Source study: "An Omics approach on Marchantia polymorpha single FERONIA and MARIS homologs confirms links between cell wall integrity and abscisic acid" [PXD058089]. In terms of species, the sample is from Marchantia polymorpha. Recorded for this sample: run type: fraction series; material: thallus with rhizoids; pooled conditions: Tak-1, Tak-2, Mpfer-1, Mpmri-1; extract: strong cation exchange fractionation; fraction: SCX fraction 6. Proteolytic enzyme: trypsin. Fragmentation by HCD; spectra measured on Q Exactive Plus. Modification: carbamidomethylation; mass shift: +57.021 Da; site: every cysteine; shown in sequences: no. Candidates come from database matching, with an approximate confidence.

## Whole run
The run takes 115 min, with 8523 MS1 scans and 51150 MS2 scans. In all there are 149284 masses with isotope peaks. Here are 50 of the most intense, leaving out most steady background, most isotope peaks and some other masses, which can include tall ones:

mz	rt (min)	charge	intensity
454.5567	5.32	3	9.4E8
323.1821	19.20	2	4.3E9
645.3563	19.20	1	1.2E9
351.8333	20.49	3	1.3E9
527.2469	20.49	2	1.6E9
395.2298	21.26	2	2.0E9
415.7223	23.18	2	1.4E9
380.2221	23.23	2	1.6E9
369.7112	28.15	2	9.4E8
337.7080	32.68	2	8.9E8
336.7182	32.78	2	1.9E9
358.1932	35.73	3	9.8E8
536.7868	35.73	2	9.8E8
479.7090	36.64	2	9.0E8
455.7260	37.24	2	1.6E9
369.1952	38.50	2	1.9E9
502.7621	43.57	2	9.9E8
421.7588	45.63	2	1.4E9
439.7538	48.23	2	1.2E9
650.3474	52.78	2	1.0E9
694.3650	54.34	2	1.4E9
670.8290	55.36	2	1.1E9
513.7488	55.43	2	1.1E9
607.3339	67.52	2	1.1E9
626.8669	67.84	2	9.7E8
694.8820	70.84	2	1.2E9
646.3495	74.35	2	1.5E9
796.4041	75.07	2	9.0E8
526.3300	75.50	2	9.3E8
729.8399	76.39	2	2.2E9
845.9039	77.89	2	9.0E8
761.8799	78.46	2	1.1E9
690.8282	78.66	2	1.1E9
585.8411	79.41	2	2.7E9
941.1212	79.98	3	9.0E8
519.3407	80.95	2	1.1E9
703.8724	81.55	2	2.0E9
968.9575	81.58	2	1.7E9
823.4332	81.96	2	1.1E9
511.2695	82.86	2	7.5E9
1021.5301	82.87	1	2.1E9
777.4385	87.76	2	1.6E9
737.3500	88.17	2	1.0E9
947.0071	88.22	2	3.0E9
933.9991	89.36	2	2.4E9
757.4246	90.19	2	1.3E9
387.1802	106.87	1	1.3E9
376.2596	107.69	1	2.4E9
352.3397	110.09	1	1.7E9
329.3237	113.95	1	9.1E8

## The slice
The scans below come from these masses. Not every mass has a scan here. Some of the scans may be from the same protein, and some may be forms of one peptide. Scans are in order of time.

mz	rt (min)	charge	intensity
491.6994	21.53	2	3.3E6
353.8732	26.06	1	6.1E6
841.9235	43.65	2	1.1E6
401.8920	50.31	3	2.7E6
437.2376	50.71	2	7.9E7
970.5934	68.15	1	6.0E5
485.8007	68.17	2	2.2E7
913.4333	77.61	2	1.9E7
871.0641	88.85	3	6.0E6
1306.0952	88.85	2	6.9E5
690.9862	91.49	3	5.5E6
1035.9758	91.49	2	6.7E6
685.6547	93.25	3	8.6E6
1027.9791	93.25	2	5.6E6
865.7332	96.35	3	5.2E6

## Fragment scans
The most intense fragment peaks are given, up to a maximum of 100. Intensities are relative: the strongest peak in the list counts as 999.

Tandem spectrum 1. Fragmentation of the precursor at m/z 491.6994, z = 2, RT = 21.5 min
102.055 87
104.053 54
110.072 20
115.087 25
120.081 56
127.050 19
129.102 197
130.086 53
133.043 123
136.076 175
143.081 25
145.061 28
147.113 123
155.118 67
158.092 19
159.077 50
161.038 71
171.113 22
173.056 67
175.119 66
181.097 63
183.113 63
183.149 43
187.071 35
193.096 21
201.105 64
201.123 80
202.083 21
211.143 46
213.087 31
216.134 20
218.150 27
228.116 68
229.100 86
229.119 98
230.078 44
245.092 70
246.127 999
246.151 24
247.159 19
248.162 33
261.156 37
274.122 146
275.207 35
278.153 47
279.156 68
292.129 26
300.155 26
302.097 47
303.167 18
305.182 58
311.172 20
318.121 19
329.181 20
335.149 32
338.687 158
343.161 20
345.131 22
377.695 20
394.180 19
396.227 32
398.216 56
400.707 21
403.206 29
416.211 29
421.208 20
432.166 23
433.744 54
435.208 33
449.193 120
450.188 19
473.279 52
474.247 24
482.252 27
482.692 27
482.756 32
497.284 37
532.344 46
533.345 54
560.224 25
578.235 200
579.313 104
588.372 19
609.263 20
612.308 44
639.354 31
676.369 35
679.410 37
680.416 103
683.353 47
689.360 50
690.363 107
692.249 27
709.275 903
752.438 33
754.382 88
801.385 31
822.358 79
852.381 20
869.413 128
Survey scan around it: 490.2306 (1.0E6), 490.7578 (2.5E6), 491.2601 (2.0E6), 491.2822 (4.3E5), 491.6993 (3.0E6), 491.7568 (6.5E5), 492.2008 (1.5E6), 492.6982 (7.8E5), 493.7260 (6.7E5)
Assigned peaks:
ion	m/z
y1 +R	175.119
y2 +C	335.149
y3 +N	449.193
y4 +E	578.235
y5 +M	709.275
y6 +I	822.358
b2 +CI	274.122
y1-NH3	158.092
y2-NH3	318.121
y3-NH3	432.166
y4-H2O	560.224
y5-NH3	692.249
a1	133.043
a2	246.127
precursor-H2O²⁺	482.692
imm. E	102.055
imm. M	104.053
Top candidate: CIMENCR (99%)
From: Glutamate decarboxylase (Mp_3g23860, A0AAF6B451)

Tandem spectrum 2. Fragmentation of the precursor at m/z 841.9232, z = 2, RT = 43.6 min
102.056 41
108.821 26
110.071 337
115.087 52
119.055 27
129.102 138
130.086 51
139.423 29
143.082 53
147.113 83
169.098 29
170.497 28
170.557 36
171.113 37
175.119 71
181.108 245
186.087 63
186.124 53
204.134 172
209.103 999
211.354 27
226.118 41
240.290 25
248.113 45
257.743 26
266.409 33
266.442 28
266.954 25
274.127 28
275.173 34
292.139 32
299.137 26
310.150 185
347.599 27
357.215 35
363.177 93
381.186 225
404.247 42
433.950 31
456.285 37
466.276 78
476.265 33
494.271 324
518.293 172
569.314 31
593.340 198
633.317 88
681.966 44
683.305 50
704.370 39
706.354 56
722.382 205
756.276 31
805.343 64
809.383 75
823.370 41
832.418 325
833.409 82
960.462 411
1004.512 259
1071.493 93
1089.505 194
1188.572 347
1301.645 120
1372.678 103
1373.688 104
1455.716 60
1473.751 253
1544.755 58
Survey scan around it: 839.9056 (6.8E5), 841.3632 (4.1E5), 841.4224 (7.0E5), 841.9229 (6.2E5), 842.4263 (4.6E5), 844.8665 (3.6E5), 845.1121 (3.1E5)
Assigned peaks: -
Top candidate: unassigned

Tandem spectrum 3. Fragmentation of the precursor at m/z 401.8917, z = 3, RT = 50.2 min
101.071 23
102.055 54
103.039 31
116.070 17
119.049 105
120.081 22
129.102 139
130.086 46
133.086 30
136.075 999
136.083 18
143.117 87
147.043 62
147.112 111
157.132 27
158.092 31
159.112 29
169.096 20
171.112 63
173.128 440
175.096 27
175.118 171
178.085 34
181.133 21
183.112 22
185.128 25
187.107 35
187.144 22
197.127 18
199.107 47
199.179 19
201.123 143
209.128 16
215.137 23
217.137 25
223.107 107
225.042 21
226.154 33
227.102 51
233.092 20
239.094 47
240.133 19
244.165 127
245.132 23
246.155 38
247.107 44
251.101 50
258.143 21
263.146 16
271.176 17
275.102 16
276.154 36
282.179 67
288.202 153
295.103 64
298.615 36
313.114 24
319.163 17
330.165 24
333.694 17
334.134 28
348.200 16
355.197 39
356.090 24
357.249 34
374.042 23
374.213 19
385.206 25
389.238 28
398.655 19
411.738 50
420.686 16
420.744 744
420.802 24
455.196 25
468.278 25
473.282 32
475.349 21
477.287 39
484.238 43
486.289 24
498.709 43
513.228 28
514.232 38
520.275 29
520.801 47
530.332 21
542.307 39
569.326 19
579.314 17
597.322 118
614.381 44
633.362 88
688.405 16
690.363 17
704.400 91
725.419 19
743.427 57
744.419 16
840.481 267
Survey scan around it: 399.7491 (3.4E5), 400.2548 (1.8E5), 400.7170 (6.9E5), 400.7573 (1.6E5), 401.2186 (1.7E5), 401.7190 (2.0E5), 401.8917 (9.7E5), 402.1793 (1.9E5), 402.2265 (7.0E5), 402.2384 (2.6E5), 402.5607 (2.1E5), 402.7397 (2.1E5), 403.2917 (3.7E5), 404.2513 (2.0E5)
Assigned peaks:
ion	m/z
y1 +K	147.112
y2 +P	244.165
y3 +L	357.249
y4 +E	486.289
y5 +K	614.381
y6 +E	743.427
y7 +P	840.481
y7²⁺	420.744
y8²⁺ +L	477.287
y9²⁺ +S	520.801
b2 +YS	251.101
y1-H2O	129.102
y1-NH3	130.086
y2-H2O	226.154
y4-H2O	468.278
y6-H2O	725.419
y7-H2O²⁺	411.738
b2-H2O	233.092
b9-H2O²⁺	520.275
a2	223.107
internal SL-CO	173.128
internal SL-H2O	183.112
internal PE-CO	199.107
internal SL	201.123
internal PE	227.102
internal EK-H2O	240.133
internal EK	258.143
internal PEK	355.197
internal PEKE	484.238
internal PEKEL	597.322
imm. E	102.055
imm. Y	136.075
Top candidate: YSLPEKELPK (99%)
From: Glutamate decarboxylase (Mp_3g23860, A0AAF6B451)

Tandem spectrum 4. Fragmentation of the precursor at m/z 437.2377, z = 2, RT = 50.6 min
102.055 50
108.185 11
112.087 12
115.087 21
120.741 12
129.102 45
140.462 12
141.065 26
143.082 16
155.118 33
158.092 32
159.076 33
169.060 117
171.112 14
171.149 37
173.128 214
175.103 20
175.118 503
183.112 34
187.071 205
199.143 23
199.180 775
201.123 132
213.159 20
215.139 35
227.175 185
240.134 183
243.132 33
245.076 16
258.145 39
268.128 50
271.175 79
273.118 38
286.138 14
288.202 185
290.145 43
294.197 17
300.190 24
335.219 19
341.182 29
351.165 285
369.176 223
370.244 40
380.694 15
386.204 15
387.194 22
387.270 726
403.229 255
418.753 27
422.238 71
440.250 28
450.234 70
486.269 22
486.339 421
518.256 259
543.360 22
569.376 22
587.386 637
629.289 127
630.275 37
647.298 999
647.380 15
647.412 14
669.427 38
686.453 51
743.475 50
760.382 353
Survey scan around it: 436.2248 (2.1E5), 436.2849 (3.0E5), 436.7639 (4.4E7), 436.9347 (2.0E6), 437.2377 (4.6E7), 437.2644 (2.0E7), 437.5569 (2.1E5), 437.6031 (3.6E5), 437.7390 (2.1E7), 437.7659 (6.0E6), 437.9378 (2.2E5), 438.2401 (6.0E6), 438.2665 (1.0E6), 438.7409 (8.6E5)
Assigned peaks:
ion	m/z
y1 +R	175.118
y2 +D	290.145
y3 +L	403.229
y4 +D	518.256
y5 +E	647.298
y6 +L	760.382
y6²⁺	380.694
b2 +LL	227.175
y1-NH3	158.092
y2-NH3	273.118
y3-NH3	386.204
y5-H2O	629.289
y5-NH3	630.275
a2	199.180
internal LE-CO	215.139
internal LE	243.132
internal ED	245.076
imm. E	102.055
imm. R-NH3	112.087
Top candidate: LLEDLDR (98%)
From: Glutamate decarboxylase (Mp_3g23860, A0AAF6B451)
Likely co-fragmented peptide: EGVTVVLR (2+), giving b2 187.071, b3 286.138, y2 288.202, y3 387.270, y4 486.339, y5 587.386, y6 686.453, y7 743.475

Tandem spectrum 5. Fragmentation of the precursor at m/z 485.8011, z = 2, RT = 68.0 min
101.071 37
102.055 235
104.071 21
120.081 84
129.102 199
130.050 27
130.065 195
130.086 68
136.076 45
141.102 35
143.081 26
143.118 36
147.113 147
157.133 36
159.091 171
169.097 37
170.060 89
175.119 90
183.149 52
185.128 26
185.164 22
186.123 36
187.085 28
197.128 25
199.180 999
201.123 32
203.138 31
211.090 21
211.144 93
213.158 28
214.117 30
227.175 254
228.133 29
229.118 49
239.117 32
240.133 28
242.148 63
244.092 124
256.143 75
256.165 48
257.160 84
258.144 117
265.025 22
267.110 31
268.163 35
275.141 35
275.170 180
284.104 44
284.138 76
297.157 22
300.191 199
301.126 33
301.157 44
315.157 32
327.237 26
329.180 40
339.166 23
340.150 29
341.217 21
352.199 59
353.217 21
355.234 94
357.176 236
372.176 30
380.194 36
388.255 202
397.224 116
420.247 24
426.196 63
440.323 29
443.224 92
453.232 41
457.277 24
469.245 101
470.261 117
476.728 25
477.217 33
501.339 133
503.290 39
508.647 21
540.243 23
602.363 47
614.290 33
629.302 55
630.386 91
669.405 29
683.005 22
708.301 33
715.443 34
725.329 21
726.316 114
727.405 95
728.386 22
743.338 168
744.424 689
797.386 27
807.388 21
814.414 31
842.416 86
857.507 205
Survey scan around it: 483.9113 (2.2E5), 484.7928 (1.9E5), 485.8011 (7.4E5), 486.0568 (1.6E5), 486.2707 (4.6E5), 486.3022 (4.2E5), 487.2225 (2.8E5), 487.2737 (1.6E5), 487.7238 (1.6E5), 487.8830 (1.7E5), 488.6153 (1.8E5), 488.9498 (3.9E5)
Assigned peaks:
ion	m/z
y1 +K	147.113
y2 +Q	275.170
y3 +L	388.255
y4 +L	501.339
y5 +E	630.386
y6 +N	744.424
y7 +L	857.507
b2 +LL	227.175
b3 +N	341.217
b4 +E	470.261
y1-H2O	129.102
y1-NH3	130.086
y2-H2O	257.160
y2-NH3	258.144
b4-NH3	453.232
a2	199.180
internal LN	228.133
internal LQ	242.148
internal NE	244.092
internal LNE-H2O	339.166
internal LLQ	355.234
internal LNE	357.176
imm. Q	101.071
imm. E	102.055
Top candidate: LLNELLQK (99%)
From: Glutamate decarboxylase (Mp_3g23860, A0AAF6B451)

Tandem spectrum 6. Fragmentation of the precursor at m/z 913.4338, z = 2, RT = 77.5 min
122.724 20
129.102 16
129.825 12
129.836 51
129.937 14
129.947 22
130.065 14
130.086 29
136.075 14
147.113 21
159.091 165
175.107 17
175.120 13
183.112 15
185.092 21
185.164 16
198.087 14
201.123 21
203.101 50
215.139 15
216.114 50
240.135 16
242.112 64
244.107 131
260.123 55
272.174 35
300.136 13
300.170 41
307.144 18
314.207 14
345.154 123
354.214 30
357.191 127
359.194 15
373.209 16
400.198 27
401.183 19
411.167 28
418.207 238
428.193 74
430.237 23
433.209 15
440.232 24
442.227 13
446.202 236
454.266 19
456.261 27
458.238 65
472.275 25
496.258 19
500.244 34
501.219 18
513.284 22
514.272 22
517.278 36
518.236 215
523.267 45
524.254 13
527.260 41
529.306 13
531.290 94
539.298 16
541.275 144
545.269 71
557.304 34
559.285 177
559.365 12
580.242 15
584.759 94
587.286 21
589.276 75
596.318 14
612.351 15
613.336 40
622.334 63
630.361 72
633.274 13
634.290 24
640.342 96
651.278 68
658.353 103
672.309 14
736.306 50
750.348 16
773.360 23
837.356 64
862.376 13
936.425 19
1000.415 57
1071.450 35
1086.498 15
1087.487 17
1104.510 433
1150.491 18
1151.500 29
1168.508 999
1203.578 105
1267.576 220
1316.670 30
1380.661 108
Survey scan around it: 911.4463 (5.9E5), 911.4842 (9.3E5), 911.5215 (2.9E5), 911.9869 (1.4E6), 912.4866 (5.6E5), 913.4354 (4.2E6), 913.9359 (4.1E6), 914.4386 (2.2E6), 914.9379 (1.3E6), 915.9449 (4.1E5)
Assigned peaks:
ion	m/z
y1 +K	147.113
y2 +C	307.144
y4 +PN	518.236
y5 +A	589.276
y6 +M[+15.9949]	736.306
y7 +T	837.356
y8 +Y	1000.415
y9 +A	1071.450
y10 +P	1168.508
y10²⁺	584.759
y11 +V	1267.576
y11²⁺	634.290
y12 +I	1380.661
b2 +TT	203.101
b3 +G	260.123
b4 +W	446.202
b5 +I	559.285
b6 +V	658.353
y1-H2O	129.102
y1-NH3	130.086
y6-CH4SO	672.309
y7-CH4SO	773.360
y8-CH4SO	936.425
y10-CH4SO	1104.510
y10-H2O	1150.491
y11-CH4SO	1203.578
y12-CH4SO	1316.670
b2-H2O	185.092
b3-H2O	242.112
b4-H2O	428.193
b5-H2O	541.275
b6-H2O	640.342
a2	175.107
a4	418.207
a5	531.290
a6	630.361
internal GW-CO	216.114
internal GW	244.107
internal WI-CO	272.174
internal WI	300.170
internal TGW	345.154
internal GWI	357.191
internal PAYT	433.209
internal GWIV	456.261
internal TGWI	458.238
internal PAYTM[+15.9949]	580.242
internal PAYTM[+15.9949]A	651.278
imm. Y	136.075
imm. W	159.091
Top candidate: TTGWIVPAYTM[+15.9949]APNCK (99%)
From: Glutamate decarboxylase (Mp_3g23860, A0AAF6B451)

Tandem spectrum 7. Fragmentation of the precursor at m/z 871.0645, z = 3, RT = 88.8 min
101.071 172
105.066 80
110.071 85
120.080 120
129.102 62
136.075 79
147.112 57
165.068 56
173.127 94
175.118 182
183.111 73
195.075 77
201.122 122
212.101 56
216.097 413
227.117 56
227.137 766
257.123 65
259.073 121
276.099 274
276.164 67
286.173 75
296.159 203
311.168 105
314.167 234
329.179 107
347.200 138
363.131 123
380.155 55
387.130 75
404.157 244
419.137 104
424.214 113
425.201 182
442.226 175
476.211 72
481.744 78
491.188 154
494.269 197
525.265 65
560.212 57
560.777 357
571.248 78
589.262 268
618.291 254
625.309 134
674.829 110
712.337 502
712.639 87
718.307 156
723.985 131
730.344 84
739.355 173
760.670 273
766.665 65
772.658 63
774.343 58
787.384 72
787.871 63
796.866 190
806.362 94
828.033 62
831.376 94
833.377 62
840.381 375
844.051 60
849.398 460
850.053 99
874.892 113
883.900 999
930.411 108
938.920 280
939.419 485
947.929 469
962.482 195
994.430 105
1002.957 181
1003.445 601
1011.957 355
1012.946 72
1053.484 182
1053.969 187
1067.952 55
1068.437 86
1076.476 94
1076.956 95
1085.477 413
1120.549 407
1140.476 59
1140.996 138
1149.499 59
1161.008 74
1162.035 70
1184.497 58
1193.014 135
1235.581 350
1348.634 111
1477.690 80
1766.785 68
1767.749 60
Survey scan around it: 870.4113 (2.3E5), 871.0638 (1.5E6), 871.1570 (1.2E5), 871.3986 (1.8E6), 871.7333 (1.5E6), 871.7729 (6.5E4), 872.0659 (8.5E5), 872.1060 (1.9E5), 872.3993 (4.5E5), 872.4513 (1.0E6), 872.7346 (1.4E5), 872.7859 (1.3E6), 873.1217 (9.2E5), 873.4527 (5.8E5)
Assigned peaks:
ion	m/z
y1 +R	175.118
y2 +T	276.164
y3 +A	347.200
y4 +F	494.269
y5 +M	625.309
y6 +S	712.337
y7 +H	849.398
y7²⁺	425.201
y8 +L	962.482
y8²⁺	481.744
y10 +GT	1120.549
y10²⁺	560.777
y11 +D	1235.581
y11²⁺	618.291
y12²⁺ +I	674.829
y13 +E	1477.690
y13²⁺	739.355
y14²⁺ +D	796.866
y15²⁺ +S	840.381
y16 +S	1766.785
y16²⁺	883.900
y17²⁺ +Q	947.929
y18²⁺ +Q	1011.957
y19²⁺ +M[+15.9949]	1085.477
y20²⁺ +Q	1149.499
y20³⁺	766.665
y21²⁺ +S	1193.014
y22³⁺ +L	833.377
b2 +[+42.0106]-AL	227.137
b3 +S	314.167
b4 +Q	442.226
b5 +M[+15.9949]	589.262
y13-H2O²⁺	730.344
y15-H2O²⁺	831.376
y16-H2O²⁺	874.892
y17-H2O²⁺	938.920
y17-NH3²⁺	939.419
y18-H2O²⁺	1002.957
y18-NH3²⁺	1003.445
y19-H2O²⁺	1076.476
y19-NH3²⁺	1076.956
y20-NH3²⁺	1140.996
y21-NH3²⁺	1184.497
b3-H2O	296.159
b4-H2O	424.214
b5-CH4SO	525.265
b5-H2O	571.248
a3	286.173
internal LS-CO	173.127
internal LS-H2O	183.111
internal LS	201.122
internal SQ	216.097
internal QQ	257.123
internal QM[+15.9949]	276.099
internal LSQ-H2O	311.168
internal LSQ	329.179
internal SQM[+15.9949]	363.131
internal QM[+15.9949]Q	404.157
internal SSDE	419.137
internal LSQM[+15.9949]	476.211
internal SQM[+15.9949]Q	491.188
imm. Q	101.071
imm. H	110.071
imm. F	120.080
Top candidate: [+42.0106]-ALSQM[+15.9949]QQSSDEIDGTLHSMFATR (99%)
From: Glutamate decarboxylase (Mp_3g23860, A0AAF6B451)

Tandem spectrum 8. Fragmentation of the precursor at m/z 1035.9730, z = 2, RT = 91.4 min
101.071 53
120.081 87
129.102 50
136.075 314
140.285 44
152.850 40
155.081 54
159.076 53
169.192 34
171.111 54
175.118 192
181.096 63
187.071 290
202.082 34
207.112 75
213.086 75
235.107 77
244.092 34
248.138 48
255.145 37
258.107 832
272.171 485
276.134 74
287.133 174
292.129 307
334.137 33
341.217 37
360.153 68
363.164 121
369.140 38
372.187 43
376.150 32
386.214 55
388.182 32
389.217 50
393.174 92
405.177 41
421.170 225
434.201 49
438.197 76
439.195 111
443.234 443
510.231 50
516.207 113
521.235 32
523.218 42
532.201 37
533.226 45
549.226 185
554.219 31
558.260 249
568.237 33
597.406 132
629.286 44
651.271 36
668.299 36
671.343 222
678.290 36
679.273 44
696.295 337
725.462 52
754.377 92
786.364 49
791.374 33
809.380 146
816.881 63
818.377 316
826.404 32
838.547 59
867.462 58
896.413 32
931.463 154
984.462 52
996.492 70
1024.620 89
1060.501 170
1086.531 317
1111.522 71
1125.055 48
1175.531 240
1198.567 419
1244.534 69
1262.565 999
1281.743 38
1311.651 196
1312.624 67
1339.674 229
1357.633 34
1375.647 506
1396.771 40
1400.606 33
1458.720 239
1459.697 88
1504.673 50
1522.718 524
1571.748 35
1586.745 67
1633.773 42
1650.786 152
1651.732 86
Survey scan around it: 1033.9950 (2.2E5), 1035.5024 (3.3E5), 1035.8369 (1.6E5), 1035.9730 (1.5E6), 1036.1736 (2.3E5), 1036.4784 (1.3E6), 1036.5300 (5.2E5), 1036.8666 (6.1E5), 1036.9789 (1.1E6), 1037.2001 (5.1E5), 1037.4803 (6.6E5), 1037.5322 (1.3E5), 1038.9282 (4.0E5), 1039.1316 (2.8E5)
Assigned peaks:
ion	m/z
y1 +R	175.118
y2 +P	272.171
y3 +N	386.214
y4 +G	443.234
y5 +D	558.260
y6 +L	671.343
y7 +M[+15.9949]	818.377
y8 +L	931.463
y9 +E	1060.501
y10 +D	1175.531
y11 +S	1262.565
y12 +I	1375.647
y13 +F	1522.718
y14 +Q	1650.786
b2 +DA	187.071
b3 +A	258.107
b4 +Y	421.170
b5 +Q	549.226
b6 +F	696.295
b7 +I	809.380
b8 +S	896.413
b12	1400.606
y2-NH3	255.145
y7-CH4SO	754.377
y8-CH4SO	867.462
y11-CH4SO	1198.567
y12-CH4SO	1311.651
y12-H2O	1357.633
y13-CH4SO	1458.720
y14-H2O²⁺	816.881
b5-NH3	532.201
b6-H2O	678.290
b6-NH3	679.273
b7-H2O	791.374
a2	159.076
a4	393.174
a5	521.235
a6	668.299
internal AY-CO	207.112
internal AY	235.107
internal QF-CO	248.138
internal QF	276.134
internal YQ	292.129
internal AYQ	363.164
internal M[+15.9949]LD	376.150
internal QFI	389.217
internal AAYQ	434.201
internal YQF	439.195
internal AYQF	510.231
imm. Q	101.071
imm. F	120.081
imm. Y	136.075
Top candidate: DAAYQFISDELM[+15.9949]LDGNPR (99%)
From: Glutamate decarboxylase (Mp_3g23860, A0AAF6B451)

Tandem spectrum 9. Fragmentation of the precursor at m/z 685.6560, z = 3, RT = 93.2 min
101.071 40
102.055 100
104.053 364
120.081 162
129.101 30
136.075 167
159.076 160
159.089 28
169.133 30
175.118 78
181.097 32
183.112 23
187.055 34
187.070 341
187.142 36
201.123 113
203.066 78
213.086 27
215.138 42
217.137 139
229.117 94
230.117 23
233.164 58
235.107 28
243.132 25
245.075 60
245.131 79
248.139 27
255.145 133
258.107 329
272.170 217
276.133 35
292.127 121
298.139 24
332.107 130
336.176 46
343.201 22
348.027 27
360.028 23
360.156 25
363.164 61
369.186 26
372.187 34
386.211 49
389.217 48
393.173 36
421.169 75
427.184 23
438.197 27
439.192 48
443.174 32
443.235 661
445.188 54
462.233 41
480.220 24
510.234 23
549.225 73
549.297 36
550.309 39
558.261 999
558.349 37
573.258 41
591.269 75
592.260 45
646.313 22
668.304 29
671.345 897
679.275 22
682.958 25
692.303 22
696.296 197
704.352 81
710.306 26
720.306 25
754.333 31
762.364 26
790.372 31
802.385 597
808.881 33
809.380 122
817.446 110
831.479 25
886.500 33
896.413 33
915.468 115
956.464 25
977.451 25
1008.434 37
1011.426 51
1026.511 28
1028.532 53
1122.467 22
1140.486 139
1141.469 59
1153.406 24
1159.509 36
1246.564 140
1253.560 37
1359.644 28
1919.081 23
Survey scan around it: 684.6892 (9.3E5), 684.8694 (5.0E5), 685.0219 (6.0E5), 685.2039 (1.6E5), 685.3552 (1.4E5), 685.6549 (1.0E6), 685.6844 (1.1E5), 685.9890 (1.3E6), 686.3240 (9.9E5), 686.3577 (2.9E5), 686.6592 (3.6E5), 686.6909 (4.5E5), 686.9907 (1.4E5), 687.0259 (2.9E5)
Relative to scan 8, this peptide measures about 15.99 Da lighter. The peaks in common include scan 8's b7, b8, y1, y2, y3, y4, y5 and y6. Moved by the same mass: that scan's y7 to 802.385, y8 to 915.468, y11 to 1246.564, y12 to 1359.644.
Assigned peaks:
ion	m/z
y1 +R	175.118
y2 +P	272.170
y3 +N	386.211
y4 +G	443.235
y5 +D	558.261
y6 +L	671.345
y6²⁺	336.176
y7 +M	802.385
y8 +L	915.468
y11 +SDE	1246.564
y12 +I	1359.644
b2 +DA	187.070
b3 +A	258.107
b4 +Y	421.169
b5 +Q	549.225
b6 +F	696.296
b7 +I	809.380
b8 +S	896.413
b10 +DE	1140.486
b11 +L	1253.560
y2-NH3	255.145
y3-NH3	369.186
y14-H2O²⁺	808.881
b6-NH3	679.275
b10-H2O	1122.467
a2	159.076
a4	393.173
a6	668.304
internal IS-H2O	183.112
internal IS	201.123
internal SD	203.066
internal EL-CO	215.138
internal LM-CO	217.137
internal LD	229.117
internal AY	235.107
internal EL	243.132
internal DE	245.075
internal LM	245.131
internal QF-CO	248.139
internal QF	276.133
internal YQ	292.127
internal SDE	332.107
internal MLD	360.156
internal AYQ	363.164
internal QFI	389.217
internal YQF	439.192
internal ISDE	445.188
internal AYQF	510.234
imm. Q	101.071
imm. E	102.055
imm. M	104.053
imm. F	120.081
imm. Y	136.075
Top candidate: DAAYQFISDELMLDGNPR (99%)
From: Glutamate decarboxylase (Mp_3g23860, A0AAF6B451)

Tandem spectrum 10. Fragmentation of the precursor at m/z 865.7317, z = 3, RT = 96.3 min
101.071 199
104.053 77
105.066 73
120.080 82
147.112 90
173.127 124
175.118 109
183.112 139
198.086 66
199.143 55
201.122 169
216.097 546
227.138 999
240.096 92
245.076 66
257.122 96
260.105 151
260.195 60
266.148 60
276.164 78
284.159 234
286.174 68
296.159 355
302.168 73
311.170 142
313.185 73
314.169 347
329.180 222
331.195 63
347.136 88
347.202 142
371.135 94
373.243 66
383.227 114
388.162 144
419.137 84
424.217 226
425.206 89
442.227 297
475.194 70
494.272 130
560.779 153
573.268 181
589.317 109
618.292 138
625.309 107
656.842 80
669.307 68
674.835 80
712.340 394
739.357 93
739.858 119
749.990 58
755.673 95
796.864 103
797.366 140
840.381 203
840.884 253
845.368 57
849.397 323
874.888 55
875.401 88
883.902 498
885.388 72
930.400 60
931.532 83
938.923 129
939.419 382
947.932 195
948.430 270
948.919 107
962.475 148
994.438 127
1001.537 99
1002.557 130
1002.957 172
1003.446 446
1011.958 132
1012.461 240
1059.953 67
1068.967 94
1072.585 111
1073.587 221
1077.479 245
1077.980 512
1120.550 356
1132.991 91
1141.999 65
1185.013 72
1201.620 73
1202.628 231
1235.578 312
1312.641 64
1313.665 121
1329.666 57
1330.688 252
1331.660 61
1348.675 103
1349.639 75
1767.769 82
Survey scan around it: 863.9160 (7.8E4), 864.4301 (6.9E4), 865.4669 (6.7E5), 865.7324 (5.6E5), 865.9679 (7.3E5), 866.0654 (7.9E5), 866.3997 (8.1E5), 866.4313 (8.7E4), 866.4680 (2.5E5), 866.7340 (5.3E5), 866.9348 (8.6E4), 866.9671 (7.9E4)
Against scan 7, this peptide measures about 16.00 Da lighter. Shared peaks include that scan's y11²⁺, y12²⁺, y13²⁺, y14²⁺, y15²⁺, y16²⁺, y17²⁺ and y18²⁺. Shifted by that mass, divided by the ion's charge: scan 7's b5 to 573.268, y19²⁺ to 1077.479, y21²⁺ to 1185.013.
Assigned peaks:
ion	m/z
y1 +R	175.118
y2 +T	276.164
y3 +A	347.202
y4 +F	494.272
y5 +M	625.309
y6 +S	712.340
y7 +H	849.397
y7²⁺	425.206
y8 +L	962.475
y10 +GT	1120.550
y10²⁺	560.779
y11 +D	1235.578
y11²⁺	618.292
y12²⁺ +I	674.835
y13²⁺ +E	739.357
y14²⁺ +D	796.864
y15²⁺ +S	840.381
y16²⁺ +S	883.902
y17²⁺ +Q	947.932
y18²⁺ +Q	1011.958
y19²⁺ +M	1077.479
y21²⁺ +SQ	1185.013
b2 +[+42.0106]-AL	227.138
b3 +S	314.169
b4 +Q	442.227
b5 +M	573.268
b9	1003.446
y16-H2O²⁺	874.888
y17-H2O²⁺	938.923
y17-NH3²⁺	939.419
y18-H2O²⁺	1002.957
y19-NH3²⁺	1068.967
y20-NH3²⁺	1132.991
b3-H2O	296.159
b4-H2O	424.217
a2	199.143
a3	286.174
internal SQ-H2O	198.086
internal SQ	216.097
internal DE	245.076
internal QQ	257.122
internal QM	260.105
internal LSQ-H2O	311.170
internal LSQ	329.180
internal SQM	347.136
internal QMQ	388.162
internal SSDE	419.137
internal SQMQ	475.194
imm. Q	101.071
imm. M	104.053
imm. F	120.080
y13²⁺ iso1	739.858
y14²⁺ iso1	797.366
y15²⁺ iso1	840.884
y17²⁺ iso1	948.430
y18²⁺ iso1	1012.461
y19²⁺ iso1	1077.980
Top candidate: [+42.0106]-ALSQMQQSSDEIDGTLHSMFATR (99%)
From: Glutamate decarboxylase (Mp_3g23860, A0AAF6B451)
Likely co-fragmented peptide: ISTVQEAADLIEAEIK (2+), giving y1 147.112, b2 201.122, y2 260.195, b3 302.168, y5 589.317, y10 1072.585, y11 1201.620

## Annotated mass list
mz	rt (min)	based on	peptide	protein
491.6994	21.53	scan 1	CIMENCR	Glutamate decarboxylase (A0AAF6B451)
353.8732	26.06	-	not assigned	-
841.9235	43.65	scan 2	not assigned	-
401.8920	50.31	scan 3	YSLPEKELPK	Glutamate decarboxylase (A0AAF6B451)
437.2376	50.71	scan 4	LLEDLDR	Glutamate decarboxylase (A0AAF6B451)
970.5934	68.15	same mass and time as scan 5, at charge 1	LLNELLQK	Glutamate decarboxylase (A0AAF6B451)
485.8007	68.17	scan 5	LLNELLQK	Glutamate decarboxylase (A0AAF6B451)
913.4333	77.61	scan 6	TTGWIVPAYTM[+15.9949]APNCK	Glutamate decarboxylase (A0AAF6B451)
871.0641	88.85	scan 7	[+42.0106]-ALSQM[+15.9949]QQSSDEIDGTLHSMFATR	Glutamate decarboxylase (A0AAF6B451)
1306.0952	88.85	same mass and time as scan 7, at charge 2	[+42.0106]-ALSQM[+15.9949]QQSSDEIDGTLHSMFATR	Glutamate decarboxylase (A0AAF6B451)
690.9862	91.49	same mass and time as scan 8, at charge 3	DAAYQFISDELM[+15.9949]LDGNPR	Glutamate decarboxylase (A0AAF6B451)
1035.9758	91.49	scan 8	DAAYQFISDELM[+15.9949]LDGNPR	Glutamate decarboxylase (A0AAF6B451)
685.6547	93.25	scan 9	DAAYQFISDELMLDGNPR	Glutamate decarboxylase (A0AAF6B451)
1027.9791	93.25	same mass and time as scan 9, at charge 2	DAAYQFISDELMLDGNPR	Glutamate decarboxylase (A0AAF6B451)
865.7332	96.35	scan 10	[+42.0106]-ALSQMQQSSDEIDGTLHSMFATR	Glutamate decarboxylase (A0AAF6B451)

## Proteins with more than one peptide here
- Scans 1, 3, 4, 5, 6, 7, 8, 9 and 10: 7 peptides of Glutamate decarboxylase (Mp_3g23860, A0AAF6B451). These scans cover residues 2-24, 33-60, 226-233, 345-351, 400-415 and 436-442 of its 534 residues.